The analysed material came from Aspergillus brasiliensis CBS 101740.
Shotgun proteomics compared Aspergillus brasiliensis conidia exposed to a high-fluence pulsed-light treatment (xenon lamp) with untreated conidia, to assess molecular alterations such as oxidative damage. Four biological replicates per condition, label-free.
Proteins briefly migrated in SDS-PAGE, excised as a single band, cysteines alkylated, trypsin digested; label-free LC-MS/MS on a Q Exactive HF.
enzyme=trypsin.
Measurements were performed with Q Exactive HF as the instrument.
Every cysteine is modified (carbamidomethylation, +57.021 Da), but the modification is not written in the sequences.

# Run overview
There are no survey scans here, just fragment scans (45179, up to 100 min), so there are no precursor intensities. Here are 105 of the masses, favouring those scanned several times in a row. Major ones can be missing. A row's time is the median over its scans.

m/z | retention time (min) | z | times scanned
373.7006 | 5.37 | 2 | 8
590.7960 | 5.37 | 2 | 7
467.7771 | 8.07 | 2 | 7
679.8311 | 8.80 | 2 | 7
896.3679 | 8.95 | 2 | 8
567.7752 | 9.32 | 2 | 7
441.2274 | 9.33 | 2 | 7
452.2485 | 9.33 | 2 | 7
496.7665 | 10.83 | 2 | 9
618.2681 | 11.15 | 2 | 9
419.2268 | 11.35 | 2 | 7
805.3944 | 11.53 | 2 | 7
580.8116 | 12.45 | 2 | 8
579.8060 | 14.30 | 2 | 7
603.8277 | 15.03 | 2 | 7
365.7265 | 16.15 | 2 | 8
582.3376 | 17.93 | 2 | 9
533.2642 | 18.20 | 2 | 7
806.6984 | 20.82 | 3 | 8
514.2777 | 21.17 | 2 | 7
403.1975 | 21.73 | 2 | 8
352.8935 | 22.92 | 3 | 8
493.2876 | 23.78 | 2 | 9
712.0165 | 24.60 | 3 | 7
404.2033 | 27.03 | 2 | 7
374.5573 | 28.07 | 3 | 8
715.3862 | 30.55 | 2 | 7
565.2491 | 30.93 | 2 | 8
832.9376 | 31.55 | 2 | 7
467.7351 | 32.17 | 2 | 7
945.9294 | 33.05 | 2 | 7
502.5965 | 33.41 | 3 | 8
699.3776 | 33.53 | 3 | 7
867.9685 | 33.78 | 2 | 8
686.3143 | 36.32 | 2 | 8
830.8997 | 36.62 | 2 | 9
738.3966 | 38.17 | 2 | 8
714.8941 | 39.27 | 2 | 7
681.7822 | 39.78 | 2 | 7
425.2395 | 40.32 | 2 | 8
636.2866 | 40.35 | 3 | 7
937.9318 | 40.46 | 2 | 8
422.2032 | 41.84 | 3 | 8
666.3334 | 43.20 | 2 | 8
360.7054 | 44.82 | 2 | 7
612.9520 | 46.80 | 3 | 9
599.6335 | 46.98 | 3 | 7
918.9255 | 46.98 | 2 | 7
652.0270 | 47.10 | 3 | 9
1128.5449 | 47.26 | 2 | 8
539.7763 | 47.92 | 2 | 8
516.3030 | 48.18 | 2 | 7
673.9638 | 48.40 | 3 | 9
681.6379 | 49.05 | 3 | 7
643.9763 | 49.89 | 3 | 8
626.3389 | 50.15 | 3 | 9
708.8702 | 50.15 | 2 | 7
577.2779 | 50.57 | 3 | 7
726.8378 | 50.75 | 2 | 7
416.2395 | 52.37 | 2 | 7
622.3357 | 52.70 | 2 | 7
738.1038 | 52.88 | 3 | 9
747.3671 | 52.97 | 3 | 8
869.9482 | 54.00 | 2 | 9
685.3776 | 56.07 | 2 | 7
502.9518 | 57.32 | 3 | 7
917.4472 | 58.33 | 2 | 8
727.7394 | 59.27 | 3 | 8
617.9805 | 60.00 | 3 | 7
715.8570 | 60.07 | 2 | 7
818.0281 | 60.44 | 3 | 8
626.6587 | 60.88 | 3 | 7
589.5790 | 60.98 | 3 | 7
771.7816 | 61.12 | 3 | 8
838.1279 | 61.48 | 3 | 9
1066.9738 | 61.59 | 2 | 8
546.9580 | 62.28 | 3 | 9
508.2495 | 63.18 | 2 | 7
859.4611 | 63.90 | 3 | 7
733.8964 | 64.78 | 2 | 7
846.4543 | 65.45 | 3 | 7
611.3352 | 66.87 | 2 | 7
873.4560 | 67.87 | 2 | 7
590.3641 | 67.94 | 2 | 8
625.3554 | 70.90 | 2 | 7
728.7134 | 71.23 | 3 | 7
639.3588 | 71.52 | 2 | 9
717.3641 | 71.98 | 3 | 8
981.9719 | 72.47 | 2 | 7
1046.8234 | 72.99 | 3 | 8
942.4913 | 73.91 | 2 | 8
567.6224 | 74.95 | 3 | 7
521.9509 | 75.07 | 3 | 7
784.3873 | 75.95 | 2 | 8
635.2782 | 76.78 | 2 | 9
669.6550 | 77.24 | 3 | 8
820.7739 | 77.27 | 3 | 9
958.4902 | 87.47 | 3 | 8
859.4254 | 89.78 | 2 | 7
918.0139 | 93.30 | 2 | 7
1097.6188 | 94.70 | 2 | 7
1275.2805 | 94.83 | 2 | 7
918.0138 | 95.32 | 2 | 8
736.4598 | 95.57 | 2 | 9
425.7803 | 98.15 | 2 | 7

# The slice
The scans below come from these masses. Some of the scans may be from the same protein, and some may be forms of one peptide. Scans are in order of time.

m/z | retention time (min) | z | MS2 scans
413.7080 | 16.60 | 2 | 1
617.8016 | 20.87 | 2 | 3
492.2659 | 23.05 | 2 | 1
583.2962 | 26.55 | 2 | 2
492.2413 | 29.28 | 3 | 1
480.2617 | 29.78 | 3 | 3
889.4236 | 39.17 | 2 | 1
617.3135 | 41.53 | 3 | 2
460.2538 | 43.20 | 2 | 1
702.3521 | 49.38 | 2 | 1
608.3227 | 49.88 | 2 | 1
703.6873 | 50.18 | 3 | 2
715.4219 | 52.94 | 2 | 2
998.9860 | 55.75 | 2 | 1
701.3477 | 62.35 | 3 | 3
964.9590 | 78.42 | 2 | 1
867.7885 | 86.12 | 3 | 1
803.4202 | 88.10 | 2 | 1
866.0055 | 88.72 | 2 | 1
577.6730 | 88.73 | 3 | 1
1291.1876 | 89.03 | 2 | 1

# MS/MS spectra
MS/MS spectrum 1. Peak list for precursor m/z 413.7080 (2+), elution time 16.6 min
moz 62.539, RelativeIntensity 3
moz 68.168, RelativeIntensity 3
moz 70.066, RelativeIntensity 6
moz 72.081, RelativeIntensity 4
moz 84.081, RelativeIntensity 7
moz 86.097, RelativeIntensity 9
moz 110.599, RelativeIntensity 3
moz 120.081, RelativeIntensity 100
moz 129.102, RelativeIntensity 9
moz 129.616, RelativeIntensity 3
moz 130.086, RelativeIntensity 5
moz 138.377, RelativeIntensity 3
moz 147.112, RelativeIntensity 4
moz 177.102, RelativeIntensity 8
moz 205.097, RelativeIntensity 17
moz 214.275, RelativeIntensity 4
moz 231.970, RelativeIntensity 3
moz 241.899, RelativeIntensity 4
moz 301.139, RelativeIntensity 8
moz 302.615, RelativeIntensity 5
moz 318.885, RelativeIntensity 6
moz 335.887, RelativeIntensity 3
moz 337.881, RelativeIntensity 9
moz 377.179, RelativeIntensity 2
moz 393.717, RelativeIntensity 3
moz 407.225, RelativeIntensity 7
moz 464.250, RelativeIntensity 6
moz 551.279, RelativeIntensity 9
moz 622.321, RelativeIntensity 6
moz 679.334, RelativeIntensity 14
Candidates, best first:
#1 FGASGPYK [99%]
Source protein: Transketolase (ASPBRDRAFT_194499, A0A1L9UPI5)
Assigned peaks: y1 +K at 147.112, y3 +PY at 407.225, y4 +G at 464.250, y5 +S at 551.279, y6 +A at 622.321, y7 +G at 679.334, b2 +FG at 205.097, y1-H2O at 129.102, y1-NH3 at 130.086, a2 at 177.102, immonium P at 70.066, immonium K-NH3 at 84.081, immonium F at 120.081

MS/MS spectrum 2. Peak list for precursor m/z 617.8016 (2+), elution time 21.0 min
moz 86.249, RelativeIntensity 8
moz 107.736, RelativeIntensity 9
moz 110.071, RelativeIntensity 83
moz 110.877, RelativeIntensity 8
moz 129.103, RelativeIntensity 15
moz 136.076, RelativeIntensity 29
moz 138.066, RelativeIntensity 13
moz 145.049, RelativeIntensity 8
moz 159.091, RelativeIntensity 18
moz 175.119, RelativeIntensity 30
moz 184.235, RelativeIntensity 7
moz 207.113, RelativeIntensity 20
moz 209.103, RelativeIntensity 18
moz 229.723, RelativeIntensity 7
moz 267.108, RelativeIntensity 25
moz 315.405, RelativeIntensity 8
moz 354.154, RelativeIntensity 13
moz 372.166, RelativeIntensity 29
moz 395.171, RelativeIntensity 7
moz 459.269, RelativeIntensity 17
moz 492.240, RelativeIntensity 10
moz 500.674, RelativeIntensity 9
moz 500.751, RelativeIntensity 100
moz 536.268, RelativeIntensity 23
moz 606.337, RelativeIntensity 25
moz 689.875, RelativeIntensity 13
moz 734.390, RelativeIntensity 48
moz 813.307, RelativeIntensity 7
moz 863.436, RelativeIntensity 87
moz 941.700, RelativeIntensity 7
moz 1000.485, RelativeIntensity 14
Candidates, best first:
#1 YAHEQFGLNR [99%]
Source protein: Transketolase (ASPBRDRAFT_194499, A0A1L9UPI5)
Assigned peaks: y1 +R at 175.119, y4 +GLN at 459.269, y5 +F at 606.337, y6 +Q at 734.390, y7 +E at 863.436, y8 +H at 1000.485, y8^2 at 500.751, y9^2 +A at 536.268, b3 +YAH at 372.166, y8-NH3^2 at 492.240, b3-H2O at 354.154, a2 at 207.113, internal-AH at 209.103, internal-HE at 267.108, immonium H at 110.071, immonium Y at 136.076

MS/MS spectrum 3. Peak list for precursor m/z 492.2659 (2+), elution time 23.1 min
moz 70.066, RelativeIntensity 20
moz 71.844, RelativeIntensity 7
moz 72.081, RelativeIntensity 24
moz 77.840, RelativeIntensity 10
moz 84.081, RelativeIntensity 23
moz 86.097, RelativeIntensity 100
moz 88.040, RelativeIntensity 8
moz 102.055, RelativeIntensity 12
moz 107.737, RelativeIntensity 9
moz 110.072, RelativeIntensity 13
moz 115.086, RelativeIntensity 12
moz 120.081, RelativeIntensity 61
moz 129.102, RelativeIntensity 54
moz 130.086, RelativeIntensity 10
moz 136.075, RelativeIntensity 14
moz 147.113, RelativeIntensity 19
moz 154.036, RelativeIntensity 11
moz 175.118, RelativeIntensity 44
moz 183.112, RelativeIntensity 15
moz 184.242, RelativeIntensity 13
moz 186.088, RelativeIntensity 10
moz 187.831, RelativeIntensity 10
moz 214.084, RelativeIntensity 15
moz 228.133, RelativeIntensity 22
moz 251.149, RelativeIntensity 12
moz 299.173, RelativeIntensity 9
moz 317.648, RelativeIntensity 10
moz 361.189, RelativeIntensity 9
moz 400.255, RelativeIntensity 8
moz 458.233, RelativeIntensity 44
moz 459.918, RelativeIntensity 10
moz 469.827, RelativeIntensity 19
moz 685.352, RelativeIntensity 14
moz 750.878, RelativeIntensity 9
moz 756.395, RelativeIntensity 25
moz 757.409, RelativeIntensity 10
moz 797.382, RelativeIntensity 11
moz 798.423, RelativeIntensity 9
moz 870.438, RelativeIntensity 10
Candidates, best first:
#1 LNANLPADR [99%]
Source protein: RCC1-like domain-containing protein (ASPBRDRAFT_112243, A0A1L9UYM6)
Assigned peaks: y1 +R at 175.118, y4 +PAD at 458.233, y6 +NL at 685.352, y7 +A at 756.395, y8 +N at 870.438, b2 +LN at 228.133, b3 +A at 299.173, immonium P at 70.066, immonium L/I at 86.097, immonium D at 88.040

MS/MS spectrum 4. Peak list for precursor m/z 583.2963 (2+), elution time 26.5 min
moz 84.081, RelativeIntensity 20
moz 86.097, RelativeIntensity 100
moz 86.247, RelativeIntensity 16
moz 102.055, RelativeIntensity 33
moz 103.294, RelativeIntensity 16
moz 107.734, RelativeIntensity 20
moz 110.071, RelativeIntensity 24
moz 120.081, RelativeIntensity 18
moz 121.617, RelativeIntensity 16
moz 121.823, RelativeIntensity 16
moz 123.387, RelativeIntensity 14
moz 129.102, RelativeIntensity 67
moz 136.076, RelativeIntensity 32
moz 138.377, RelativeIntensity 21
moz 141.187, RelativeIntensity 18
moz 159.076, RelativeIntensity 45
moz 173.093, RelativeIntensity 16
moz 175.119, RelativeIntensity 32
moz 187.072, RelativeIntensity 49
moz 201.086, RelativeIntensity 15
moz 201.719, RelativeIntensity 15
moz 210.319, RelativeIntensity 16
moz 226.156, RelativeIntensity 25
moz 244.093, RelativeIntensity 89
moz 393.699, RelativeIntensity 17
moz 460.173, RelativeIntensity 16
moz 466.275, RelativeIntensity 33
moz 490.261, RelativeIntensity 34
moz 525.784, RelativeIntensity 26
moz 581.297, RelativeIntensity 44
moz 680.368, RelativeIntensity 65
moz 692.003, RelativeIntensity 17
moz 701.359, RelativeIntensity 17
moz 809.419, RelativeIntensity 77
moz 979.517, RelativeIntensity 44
Candidates, best first:
#1 DAGLEVDKYR [99%]
Source protein: Aspartate aminotransferase (ASPBRDRAFT_75586, A0A1L9UGV4)
Assigned peaks: y1 +R at 175.119, y3 +KY at 466.275, y4 +D at 581.297, y5 +V at 680.368, y6 +E at 809.419, y8 +GL at 979.517, y8^2 at 490.261, y9^2 +A at 525.784, b2 +DA at 187.072, b3 +G at 244.093, a2 at 159.076, immonium K-NH3 at 84.081, immonium L/I at 86.097, immonium E at 102.055, immonium Y at 136.076

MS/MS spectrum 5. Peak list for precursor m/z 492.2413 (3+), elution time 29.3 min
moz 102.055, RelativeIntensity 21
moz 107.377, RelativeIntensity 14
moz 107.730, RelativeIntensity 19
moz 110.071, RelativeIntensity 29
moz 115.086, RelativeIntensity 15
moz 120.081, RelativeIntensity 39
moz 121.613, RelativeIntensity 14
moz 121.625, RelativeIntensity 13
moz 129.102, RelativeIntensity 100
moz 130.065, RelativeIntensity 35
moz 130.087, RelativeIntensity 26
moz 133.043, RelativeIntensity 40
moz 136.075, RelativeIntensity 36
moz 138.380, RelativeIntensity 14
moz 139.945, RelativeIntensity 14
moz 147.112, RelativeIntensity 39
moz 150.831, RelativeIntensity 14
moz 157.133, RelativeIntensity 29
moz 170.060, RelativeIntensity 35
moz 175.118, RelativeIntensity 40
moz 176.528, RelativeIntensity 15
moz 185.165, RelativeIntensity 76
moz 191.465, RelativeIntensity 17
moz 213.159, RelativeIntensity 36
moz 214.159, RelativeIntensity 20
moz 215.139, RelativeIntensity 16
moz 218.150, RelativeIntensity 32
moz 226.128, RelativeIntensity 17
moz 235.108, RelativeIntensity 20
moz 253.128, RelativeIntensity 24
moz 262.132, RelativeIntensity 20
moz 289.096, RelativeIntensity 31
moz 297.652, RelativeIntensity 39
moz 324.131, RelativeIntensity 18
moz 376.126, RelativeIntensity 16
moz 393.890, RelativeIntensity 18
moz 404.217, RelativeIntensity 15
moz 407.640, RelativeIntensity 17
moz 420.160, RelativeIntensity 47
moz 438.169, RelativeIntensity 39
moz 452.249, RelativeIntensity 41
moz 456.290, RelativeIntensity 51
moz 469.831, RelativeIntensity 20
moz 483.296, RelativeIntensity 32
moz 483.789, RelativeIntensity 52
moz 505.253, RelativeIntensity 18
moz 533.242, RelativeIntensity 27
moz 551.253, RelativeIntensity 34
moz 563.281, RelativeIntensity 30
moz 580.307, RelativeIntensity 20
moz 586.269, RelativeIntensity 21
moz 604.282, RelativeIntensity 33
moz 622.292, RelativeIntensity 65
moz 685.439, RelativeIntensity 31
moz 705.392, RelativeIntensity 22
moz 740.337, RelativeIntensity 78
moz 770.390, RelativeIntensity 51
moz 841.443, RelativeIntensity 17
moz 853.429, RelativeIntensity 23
Candidates, best first:
#1 EGHNIALCQSFAK [99%]
Source protein: Aspartate aminotransferase (ASPBRDRAFT_75586, A0A1L9UGV4)
Assigned peaks: y1 +K at 147.112, y2 +A at 218.150, y4 +SF at 452.249, y5 +Q at 580.307, y6 +C at 740.337, y7 +L at 853.429, b3 +EGH at 324.131, b4 +N at 438.169, b5 +I at 551.253, b6 +A at 622.292, y1-H2O at 129.102, y1-NH3 at 130.087, y5-NH3 at 563.281, b4-H2O at 420.160, b5-H2O at 533.242, b6-H2O at 604.282, a1 at 102.055, internal-CQS at 376.126, immonium H at 110.071, immonium F at 120.081, immonium C(cam) at 133.043

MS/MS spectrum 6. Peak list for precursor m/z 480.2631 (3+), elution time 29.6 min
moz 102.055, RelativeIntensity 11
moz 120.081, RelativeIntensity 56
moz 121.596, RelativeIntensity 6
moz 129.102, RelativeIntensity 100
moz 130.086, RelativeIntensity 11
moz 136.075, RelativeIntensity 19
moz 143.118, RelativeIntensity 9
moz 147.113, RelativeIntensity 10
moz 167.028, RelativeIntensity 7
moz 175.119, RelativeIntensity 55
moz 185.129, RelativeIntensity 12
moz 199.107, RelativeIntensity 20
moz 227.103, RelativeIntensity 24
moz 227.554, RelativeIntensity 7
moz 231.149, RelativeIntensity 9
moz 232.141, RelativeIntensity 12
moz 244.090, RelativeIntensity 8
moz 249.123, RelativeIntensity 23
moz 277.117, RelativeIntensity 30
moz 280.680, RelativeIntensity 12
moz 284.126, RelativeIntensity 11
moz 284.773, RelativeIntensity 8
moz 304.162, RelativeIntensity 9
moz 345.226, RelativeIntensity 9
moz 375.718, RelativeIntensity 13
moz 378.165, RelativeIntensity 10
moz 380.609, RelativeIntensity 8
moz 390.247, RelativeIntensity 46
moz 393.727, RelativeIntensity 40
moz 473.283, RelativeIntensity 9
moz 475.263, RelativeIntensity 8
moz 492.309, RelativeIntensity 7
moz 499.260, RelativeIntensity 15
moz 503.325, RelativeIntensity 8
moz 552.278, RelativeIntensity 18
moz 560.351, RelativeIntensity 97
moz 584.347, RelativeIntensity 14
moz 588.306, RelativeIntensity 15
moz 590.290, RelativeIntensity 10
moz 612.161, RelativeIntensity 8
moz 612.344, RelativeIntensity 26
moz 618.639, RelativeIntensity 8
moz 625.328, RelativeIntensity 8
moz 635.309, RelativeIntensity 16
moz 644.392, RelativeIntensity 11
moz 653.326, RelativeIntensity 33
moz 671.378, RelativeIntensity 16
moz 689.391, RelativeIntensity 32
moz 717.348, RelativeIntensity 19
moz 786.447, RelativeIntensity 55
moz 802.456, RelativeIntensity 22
Candidates, best first:
#1 KFEFTPEGISKR [99%]
Source protein: Transketolase (ASPBRDRAFT_194499, A0A1L9UPI5)
Assigned peaks: y1 +R at 175.119, y3 +SK at 390.247, y4 +I at 503.325, y5 +G at 560.351, y5^2 at 280.680, y6 +E at 689.391, y7 +P at 786.447, y7^2 at 393.727, b4 at 552.278, b5 +T at 653.326, y6-H2O at 671.378, b5-H2O at 635.309, internal-TP at 199.107, internal-PE at 227.103, internal-FT at 249.123, internal-FE at 277.117, internal-PEG at 284.126, internal-EFT at 378.165, immonium E at 102.055, immonium F at 120.081

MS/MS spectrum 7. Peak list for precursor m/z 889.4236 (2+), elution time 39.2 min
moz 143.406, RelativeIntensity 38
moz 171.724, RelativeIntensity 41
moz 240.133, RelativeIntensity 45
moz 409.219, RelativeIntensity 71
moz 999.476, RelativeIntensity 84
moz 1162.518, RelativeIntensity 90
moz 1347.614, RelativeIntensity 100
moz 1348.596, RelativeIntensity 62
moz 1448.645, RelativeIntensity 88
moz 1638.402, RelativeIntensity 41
Candidates, best first:
#1 GSLATGQYTTSSVDYAR selected as M+1 [90%]
Source protein: Orotidine 5'-phosphate decarboxylase (ASPBRDRAFT_135933, A0A1L9U6Z1)
Assigned peaks: y3 +YAR at 409.219, y9 at 999.476, y10 +Y at 1162.518, y12 +GQ at 1347.614, y13 +T at 1448.645, b3-H2O at 240.133

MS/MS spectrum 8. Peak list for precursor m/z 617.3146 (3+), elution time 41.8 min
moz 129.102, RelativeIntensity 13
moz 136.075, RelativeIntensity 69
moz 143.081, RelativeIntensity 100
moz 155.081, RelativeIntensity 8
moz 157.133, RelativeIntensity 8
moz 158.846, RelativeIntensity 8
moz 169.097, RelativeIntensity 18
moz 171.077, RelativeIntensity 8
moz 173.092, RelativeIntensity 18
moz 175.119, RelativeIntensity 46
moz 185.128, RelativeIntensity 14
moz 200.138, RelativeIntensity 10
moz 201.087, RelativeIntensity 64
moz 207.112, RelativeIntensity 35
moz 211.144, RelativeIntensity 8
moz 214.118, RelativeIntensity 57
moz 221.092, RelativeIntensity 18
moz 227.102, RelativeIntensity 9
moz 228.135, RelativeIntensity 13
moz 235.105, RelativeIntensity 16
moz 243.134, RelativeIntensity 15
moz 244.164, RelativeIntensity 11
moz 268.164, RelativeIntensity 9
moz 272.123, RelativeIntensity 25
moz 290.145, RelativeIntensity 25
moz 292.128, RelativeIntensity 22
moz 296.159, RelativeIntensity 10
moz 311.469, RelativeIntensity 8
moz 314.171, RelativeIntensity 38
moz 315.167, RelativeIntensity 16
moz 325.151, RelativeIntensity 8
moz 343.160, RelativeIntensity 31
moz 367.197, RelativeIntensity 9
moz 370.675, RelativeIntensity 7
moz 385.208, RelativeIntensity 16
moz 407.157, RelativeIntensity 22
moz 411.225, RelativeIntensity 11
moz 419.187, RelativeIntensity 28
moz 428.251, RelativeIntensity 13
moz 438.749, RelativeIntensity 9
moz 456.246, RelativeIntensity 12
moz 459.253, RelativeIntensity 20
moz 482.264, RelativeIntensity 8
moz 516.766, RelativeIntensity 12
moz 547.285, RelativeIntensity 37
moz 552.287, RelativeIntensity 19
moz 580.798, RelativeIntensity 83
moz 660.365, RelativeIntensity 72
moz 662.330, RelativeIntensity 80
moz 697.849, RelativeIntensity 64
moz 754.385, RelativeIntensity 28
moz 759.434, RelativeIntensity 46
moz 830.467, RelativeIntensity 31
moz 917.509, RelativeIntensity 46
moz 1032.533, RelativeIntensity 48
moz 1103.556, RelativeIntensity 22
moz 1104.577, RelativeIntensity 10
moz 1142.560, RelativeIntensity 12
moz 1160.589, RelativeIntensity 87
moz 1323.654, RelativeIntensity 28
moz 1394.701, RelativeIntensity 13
Candidates, best first:
#1 AAAELAYGADSAVLKEDR [99%]
Source protein: Aspartate aminotransferase (ASPBRDRAFT_75586, A0A1L9UGV4)
Assigned peaks: y1 +R at 175.119, y2 +D at 290.145, y3 +E at 419.187, y4 +K at 547.285, y5 +L at 660.365, y6 +V at 759.434, y7 +A at 830.467, y8 +S at 917.509, y8^2 at 459.253, y9 +D at 1032.533, y9^2 at 516.766, y10 +A at 1103.556, y10^2 at 552.287, y11 +G at 1160.589, y11^2 at 580.798, y12 +Y at 1323.654, y12^2 at 662.330, y13 +A at 1394.701, y13^2 at 697.849, y14^2 +L at 754.385, b2 +AA at 143.081, b3 +A at 214.118, b4 +E at 343.160, b5 +L at 456.246, b4-H2O at 325.151, a4 at 315.167, a5 at 428.251, internal-LA-CO at 157.133, internal-AE-CO at 173.092, internal-LA at 185.128, internal-AE at 201.087, internal-AY-CO at 207.112, internal-YG at 221.092, internal-AY at 235.105, internal-EL at 243.134, internal-AAE at 272.123, internal-AYG at 292.128, internal-AEL-H2O at 296.159, internal-AEL at 314.171, internal-AAEL at 385.208, internal-YGAD at 407.157, immonium Y at 136.075

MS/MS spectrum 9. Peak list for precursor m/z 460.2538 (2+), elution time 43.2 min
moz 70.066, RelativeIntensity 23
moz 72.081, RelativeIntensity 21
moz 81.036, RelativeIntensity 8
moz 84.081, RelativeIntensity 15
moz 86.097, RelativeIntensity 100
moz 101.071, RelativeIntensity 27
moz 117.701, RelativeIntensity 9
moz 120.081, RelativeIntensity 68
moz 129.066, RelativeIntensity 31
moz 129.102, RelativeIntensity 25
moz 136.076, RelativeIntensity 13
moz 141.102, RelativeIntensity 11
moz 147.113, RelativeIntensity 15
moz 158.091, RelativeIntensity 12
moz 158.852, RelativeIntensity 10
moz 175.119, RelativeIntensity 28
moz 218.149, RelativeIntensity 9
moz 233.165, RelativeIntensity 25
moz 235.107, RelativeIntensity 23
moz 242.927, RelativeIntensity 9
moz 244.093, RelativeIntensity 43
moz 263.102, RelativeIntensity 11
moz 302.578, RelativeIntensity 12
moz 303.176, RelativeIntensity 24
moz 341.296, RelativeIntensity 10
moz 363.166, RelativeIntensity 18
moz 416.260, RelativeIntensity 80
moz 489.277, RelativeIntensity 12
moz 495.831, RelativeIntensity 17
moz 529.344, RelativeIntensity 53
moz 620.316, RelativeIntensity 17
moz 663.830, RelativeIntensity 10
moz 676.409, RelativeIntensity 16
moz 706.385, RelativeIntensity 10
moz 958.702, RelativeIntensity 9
Candidates, best first:
#1 GADFIIAGR [99%]
Source protein: Orotidine 5'-phosphate decarboxylase (ASPBRDRAFT_135933, A0A1L9U6Z1)
Assigned peaks: y1 +R at 175.119, y3 +AG at 303.176, y4 +I at 416.260, y5 +I at 529.344, y6 +F at 676.409, b2 +GA at 129.066, b3 +D at 244.093, y1-NH3 at 158.091, a2 at 101.071, internal-DF-CO at 235.107, internal-DF at 263.102, immonium L/I at 86.097, immonium F at 120.081

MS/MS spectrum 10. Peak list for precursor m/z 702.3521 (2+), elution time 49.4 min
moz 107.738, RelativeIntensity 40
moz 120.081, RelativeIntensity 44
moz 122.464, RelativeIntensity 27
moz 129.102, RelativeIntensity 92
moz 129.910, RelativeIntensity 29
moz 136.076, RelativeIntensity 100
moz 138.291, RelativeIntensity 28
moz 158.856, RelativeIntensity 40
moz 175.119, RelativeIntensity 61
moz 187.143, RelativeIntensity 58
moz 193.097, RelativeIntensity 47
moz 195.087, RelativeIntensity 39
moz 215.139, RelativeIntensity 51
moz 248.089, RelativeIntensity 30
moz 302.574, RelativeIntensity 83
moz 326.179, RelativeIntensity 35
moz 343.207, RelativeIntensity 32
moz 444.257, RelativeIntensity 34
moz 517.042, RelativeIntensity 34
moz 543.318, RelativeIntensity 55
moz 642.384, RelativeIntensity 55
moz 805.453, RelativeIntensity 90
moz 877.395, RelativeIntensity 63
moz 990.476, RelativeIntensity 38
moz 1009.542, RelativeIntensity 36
Candidates, best first:
#1 GYSSGFYVVTPAR [99%]
Source protein: PH domain-containing protein (ASPBRDRAFT_114250, A0A1L9V1A6)
Assigned peaks: y1 +R at 175.119, y3 +PA at 343.207, y4 +T at 444.257, y5 +V at 543.318, y6 +V at 642.384, y7 +Y at 805.453, y9 +GF at 1009.542, y3-NH3 at 326.179, a2 at 193.097, immonium F at 120.081, immonium Y at 136.076

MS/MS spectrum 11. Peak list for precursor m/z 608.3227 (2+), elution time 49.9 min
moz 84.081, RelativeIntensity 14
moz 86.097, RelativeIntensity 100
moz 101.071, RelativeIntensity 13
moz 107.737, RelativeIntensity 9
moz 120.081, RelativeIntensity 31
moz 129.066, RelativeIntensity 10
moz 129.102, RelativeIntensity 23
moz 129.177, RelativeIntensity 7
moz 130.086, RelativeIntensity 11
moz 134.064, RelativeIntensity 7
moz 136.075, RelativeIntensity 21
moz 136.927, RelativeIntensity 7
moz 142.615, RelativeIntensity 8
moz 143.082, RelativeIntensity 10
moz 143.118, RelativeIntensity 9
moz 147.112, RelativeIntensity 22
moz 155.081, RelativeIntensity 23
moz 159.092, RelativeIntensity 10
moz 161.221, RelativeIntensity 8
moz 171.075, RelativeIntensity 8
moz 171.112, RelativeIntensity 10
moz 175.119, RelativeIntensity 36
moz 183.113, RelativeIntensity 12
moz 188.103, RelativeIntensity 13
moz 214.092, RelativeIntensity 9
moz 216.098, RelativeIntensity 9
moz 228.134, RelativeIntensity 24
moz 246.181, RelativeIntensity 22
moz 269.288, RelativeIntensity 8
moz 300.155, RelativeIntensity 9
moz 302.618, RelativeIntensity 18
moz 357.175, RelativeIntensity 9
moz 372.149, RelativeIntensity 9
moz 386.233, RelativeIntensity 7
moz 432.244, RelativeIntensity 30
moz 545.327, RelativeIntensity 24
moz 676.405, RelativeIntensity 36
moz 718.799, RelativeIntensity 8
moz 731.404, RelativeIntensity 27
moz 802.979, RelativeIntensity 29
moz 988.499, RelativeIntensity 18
Candidates, best first:
#1 LNEQWLGEVK [99%]
Source protein: Aspartate aminotransferase (ASPBRDRAFT_75586, A0A1L9UGV4)
Assigned peaks: y1 +K at 147.112, y2 +V at 246.181, y4 +GE at 432.244, y5 +L at 545.327, y6 +W at 731.404, y8 +EQ at 988.499, b2 +LN at 228.134, b3 +E at 357.175, y1-H2O at 129.102, y1-NH3 at 130.086, internal-LG-CO at 143.118, internal-LG at 171.112, internal-LGE at 300.155, internal-NEQ at 372.149, immonium K-NH3 at 84.081, immonium L/I at 86.097, immonium Q at 101.071, immonium W at 159.092

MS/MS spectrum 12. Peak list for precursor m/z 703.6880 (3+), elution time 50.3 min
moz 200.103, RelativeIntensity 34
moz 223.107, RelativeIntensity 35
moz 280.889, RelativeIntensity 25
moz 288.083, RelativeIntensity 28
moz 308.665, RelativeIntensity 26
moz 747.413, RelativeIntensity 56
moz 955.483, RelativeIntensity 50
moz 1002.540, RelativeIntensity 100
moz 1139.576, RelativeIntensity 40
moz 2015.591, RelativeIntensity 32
Candidates, best first:
#1 AGAGDDEAAIVHPTVVDSLSGK [60%]
#2 other [40%]
Source protein: RCC1-like domain-containing protein (ASPBRDRAFT_112243, A0A1L9UYM6), if the peptide is right
Assigned peaks: y10 at 1002.540, y15^2 at 747.413, y19^2 at 955.483, b3 +AGA at 200.103, internal-GDD at 288.083

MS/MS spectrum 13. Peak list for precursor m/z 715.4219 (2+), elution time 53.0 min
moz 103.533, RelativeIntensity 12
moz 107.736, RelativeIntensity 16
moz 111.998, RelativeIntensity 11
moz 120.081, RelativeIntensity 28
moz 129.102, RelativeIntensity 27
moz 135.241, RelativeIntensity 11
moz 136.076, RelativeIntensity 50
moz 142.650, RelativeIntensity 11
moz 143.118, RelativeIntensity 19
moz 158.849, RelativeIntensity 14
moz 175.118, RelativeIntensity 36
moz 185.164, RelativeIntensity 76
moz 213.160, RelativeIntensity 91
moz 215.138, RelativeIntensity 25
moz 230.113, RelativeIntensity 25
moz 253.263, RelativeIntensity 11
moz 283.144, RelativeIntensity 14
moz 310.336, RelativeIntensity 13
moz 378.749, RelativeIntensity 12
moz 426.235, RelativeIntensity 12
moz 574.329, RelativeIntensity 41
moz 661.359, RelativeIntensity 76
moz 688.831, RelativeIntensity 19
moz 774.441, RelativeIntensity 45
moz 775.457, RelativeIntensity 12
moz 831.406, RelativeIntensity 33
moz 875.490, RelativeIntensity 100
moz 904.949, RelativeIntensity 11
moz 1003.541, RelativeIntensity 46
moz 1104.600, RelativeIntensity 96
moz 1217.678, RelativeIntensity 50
Candidates, best first:
#1 LVITQTISGTGALR [99%]
Source protein: Aspartate aminotransferase (ASPBRDRAFT_75586, A0A1L9UGV4)
Assigned peaks: y1 +R at 175.118, y6 at 574.329, y7 +S at 661.359, y8 +I at 774.441, y9 +T at 875.490, y10 +Q at 1003.541, y11 +T at 1104.600, y12 +I at 1217.678, b2 +LV at 213.160, a2 at 185.164, internal-IT at 215.138, internal-TQ at 230.113

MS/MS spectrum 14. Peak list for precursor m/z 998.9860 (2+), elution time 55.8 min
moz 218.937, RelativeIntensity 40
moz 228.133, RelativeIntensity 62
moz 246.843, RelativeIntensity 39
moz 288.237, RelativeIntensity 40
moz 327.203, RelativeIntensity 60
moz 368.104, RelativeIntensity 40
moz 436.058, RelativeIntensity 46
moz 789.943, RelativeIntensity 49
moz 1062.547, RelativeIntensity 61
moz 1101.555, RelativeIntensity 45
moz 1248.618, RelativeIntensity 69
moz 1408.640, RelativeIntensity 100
Candidates, best first:
#1 LNVYVCGEGSSGELGLGSAK [90%]
Source protein: RCC1-like domain-containing protein (ASPBRDRAFT_112243, A0A1L9UYM6)
Assigned peaks: y12 at 1062.547, y14 +GE at 1248.618, y15 +C at 1408.640, b2 +LN at 228.133, b3 +V at 327.203

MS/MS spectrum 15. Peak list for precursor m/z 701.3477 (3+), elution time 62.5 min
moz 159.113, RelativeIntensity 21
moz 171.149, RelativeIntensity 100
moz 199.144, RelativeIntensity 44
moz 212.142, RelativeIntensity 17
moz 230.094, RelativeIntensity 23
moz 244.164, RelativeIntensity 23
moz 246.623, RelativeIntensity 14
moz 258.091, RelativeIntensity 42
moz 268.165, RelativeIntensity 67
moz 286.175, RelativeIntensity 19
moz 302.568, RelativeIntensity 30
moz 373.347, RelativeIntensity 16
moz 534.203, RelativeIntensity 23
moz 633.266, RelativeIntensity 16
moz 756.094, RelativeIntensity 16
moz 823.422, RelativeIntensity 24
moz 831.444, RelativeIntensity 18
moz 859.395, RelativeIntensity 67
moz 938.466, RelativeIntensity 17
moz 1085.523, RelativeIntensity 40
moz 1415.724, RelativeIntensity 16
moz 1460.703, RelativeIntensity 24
Candidates, best first:
#1 VVSVPCFEVFDAQDKAYK [90%]
Source protein: Transketolase (ASPBRDRAFT_194499, A0A1L9UPI5)
Assigned peaks: y7 at 823.422, y8 +D at 938.466, y9 +F at 1085.523, y12 +FEV at 1460.703, y14^2 +PC at 859.395, b2 +VV at 199.144, b3 +S at 286.175, b3-H2O at 268.165, a2 at 171.149, internal-PC-CO at 230.094, internal-PC at 258.091, internal-PCFE at 534.203, internal-PCFEV at 633.266

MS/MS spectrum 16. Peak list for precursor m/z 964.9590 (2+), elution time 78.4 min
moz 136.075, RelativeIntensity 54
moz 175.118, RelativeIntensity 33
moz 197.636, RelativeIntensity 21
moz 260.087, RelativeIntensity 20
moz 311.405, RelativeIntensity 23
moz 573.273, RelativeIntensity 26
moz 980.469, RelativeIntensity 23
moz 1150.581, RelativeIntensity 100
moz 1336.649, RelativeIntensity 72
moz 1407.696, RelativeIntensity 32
Candidates, best first:
#1 SGDVYAWGLNSFGETGIR [90%]
Source protein: RCC1-like domain-containing protein (ASPBRDRAFT_112243, A0A1L9UYM6)
Assigned peaks: y1 +R at 175.118, y9 at 980.469, y11 +GL at 1150.581, y12 +W at 1336.649, y13 +A at 1407.696, b3 +SGD at 260.087, immonium Y at 136.075

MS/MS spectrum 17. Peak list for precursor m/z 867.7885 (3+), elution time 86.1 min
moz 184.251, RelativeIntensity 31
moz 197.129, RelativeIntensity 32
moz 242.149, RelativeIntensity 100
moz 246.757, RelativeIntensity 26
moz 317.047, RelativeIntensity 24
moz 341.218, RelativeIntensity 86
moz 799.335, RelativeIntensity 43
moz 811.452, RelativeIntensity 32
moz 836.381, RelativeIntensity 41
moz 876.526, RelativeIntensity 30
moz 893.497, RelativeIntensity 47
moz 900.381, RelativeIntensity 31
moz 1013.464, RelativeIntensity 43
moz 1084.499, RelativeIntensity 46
Candidates, best first:
#1 LQVLPDNIPVLSVEALTTM(ox)GW(kyn)ER [35%]
#2 other [65%]
Source protein: Transketolase (ASPBRDRAFT_194499, A0A1L9UPI5), if the peptide is right
Assigned peaks: y6 at 799.335, y7 +T at 900.381, y8 +L at 1013.464, y9 +A at 1084.499, b2 +LQ at 242.149, b3 +V at 341.218, b8 at 893.497, y7-CH4SO at 836.381, internal-PV at 197.129

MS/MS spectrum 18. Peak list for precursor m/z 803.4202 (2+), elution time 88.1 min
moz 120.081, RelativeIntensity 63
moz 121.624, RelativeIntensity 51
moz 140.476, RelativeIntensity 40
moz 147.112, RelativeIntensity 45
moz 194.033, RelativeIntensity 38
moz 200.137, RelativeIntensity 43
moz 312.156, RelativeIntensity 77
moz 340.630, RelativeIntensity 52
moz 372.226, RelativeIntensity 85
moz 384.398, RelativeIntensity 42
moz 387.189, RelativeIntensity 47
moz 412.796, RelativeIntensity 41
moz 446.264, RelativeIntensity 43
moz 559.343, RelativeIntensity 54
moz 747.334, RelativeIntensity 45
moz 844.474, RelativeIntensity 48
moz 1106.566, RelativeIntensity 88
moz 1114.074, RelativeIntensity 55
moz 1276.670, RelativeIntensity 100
Candidates, best first:
#1 DTIGLDFDGLLADIK [99%]
Source protein: Aspartate aminotransferase (ASPBRDRAFT_75586, A0A1L9UGV4)
Assigned peaks: y1 +K at 147.112, y4 +ADI at 446.264, y5 +L at 559.343, y8 +DGL at 844.474, y10 +DF at 1106.566, y12 +GL at 1276.670, b4 at 387.189, b3-H2O at 312.156, immonium F at 120.081

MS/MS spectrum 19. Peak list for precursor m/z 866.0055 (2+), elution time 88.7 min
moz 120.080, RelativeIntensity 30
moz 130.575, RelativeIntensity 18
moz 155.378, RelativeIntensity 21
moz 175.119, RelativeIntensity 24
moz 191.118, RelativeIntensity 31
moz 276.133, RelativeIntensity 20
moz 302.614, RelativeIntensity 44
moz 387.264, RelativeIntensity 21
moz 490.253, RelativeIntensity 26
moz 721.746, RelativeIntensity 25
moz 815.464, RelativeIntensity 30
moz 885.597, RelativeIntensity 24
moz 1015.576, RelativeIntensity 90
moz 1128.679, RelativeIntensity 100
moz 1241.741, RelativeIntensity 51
Candidates, best first:
#1 AFGTLILSIEALDVLR [90%]
Source protein: Uncharacterized protein (ASPBRDRAFT_54238, A0A1L9ULB1)
Assigned peaks: y1 +R at 175.119, y7 at 815.464, y9 +SI at 1015.576, y10 +L at 1128.679, y11 +I at 1241.741, b3 +AFG at 276.133, a2 at 191.118, immonium F at 120.080

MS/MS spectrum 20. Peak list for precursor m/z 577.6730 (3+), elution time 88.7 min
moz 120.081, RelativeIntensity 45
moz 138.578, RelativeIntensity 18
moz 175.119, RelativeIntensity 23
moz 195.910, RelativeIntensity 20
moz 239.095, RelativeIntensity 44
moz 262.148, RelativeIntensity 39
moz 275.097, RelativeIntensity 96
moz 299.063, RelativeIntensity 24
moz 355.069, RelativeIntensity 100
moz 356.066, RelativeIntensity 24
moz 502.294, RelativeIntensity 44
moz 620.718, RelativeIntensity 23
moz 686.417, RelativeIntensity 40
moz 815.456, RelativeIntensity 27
Candidates, best first:
#1 AFGTLILSIEALDVLR [90%]
Source protein: Uncharacterized protein (ASPBRDRAFT_54238, A0A1L9ULB1)
Assigned peaks: y1 +R at 175.119, y4 +DVL at 502.294, y6 +AL at 686.417, y7 +E at 815.456, immonium F at 120.081

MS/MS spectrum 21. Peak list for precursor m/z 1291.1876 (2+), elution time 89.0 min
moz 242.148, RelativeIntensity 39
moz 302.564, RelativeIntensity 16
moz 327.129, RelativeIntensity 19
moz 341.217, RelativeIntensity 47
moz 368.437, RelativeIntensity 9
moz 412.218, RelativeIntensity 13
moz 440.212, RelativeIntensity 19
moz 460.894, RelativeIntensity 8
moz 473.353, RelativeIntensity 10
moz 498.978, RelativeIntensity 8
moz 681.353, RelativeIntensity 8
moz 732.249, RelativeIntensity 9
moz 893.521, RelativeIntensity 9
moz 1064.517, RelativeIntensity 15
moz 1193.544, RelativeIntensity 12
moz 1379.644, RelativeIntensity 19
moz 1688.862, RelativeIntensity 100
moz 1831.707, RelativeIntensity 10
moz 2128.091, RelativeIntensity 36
Candidates, best first:
#1 LQVLPDNIPVLSVEALTTMGWER [90%]
Source protein: Transketolase (ASPBRDRAFT_194499, A0A1L9UPI5)
Assigned peaks: y9 at 1064.517, y10 +E at 1193.544, y12 +SV at 1379.644, y15 +PVL at 1688.862, y19 at 2128.091, b2 +LQ at 242.148, b3 +V at 341.217, b8 at 893.521, internal-PDN at 327.129, internal-LPDN at 440.212

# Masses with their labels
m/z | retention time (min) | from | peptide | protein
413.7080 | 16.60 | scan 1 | FGASGPYK | Transketolase (A0A1L9UPI5)
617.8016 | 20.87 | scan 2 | YAHEQFGLNR | Transketolase (A0A1L9UPI5)
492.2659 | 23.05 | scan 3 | LNANLPADR | RCC1-like domain-containing protein (A0A1L9UYM6)
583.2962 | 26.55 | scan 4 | DAGLEVDKYR | Aspartate aminotransferase (A0A1L9UGV4)
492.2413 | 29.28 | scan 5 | EGHNIALCQSFAK | Aspartate aminotransferase (A0A1L9UGV4)
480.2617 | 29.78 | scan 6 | KFEFTPEGISKR | Transketolase (A0A1L9UPI5)
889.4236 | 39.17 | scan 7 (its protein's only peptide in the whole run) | GSLATGQYTTSSVDYAR selected as M+1 | Orotidine 5'-phosphate decarboxylase (A0A1L9U6Z1) (rests on one peptide)
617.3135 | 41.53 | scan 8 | AAAELAYGADSAVLKEDR | Aspartate aminotransferase (A0A1L9UGV4)
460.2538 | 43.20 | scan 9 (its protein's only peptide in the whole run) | GADFIIAGR | Orotidine 5'-phosphate decarboxylase (A0A1L9U6Z1) (rests on one peptide)
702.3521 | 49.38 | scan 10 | GYSSGFYVVTPAR | PH domain-containing protein (A0A1L9V1A6)
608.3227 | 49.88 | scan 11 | LNEQWLGEVK | Aspartate aminotransferase (A0A1L9UGV4)
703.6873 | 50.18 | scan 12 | AGAGDDEAAIVHPTVVDSLSGK (uncertain) | RCC1-like domain-containing protein (A0A1L9UYM6), if the peptide is right
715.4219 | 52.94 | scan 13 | LVITQTISGTGALR | Aspartate aminotransferase (A0A1L9UGV4)
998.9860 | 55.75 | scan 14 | LNVYVCGEGSSGELGLGSAK | RCC1-like domain-containing protein (A0A1L9UYM6)
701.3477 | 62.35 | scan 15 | VVSVPCFEVFDAQDKAYK | Transketolase (A0A1L9UPI5)
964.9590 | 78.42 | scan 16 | SGDVYAWGLNSFGETGIR | RCC1-like domain-containing protein (A0A1L9UYM6)
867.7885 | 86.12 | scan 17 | LQVLPDNIPVLSVEALTTM(ox)GW(kyn)ER (only a guess) | Transketolase (A0A1L9UPI5), if the peptide is right
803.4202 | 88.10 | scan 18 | DTIGLDFDGLLADIK | Aspartate aminotransferase (A0A1L9UGV4)
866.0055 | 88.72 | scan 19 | AFGTLILSIEALDVLR | Uncharacterized protein (A0A1L9ULB1)
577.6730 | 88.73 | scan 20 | AFGTLILSIEALDVLR | Uncharacterized protein (A0A1L9ULB1)
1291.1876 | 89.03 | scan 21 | LQVLPDNIPVLSVEALTTMGWER | Transketolase (A0A1L9UPI5)

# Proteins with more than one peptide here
- Scans 1, 2, 6, 15 and 21: 5 peptides of Transketolase (ASPBRDRAFT_194499, A0A1L9UPI5). These scans cover residues 585-643 and 648-659 of its 684 residues. Scan 17 may belong here too.
- Scans 3, 14 and 16: 3 peptides of RCC1-like domain-containing protein (ASPBRDRAFT_112243, A0A1L9UYM6). These scans cover residues 146-165, 175-183 and 390-407 of its 566 residues. Scan 12 may belong here too.
- Scans 4, 5, 8, 11, 13 and 18: 6 peptides of Aspartate aminotransferase (ASPBRDRAFT_75586, A0A1L9UGV4). These scans cover residues 107-138, 170-179, 184-198, 266-278 and 335-344 of its 429 residues.
- Scans 7 and 9: 2 peptides of Orotidine 5'-phosphate decarboxylase (ASPBRDRAFT_135933, A0A1L9U6Z1). These scans cover residues 162-178 and 239-247 of its 277 residues.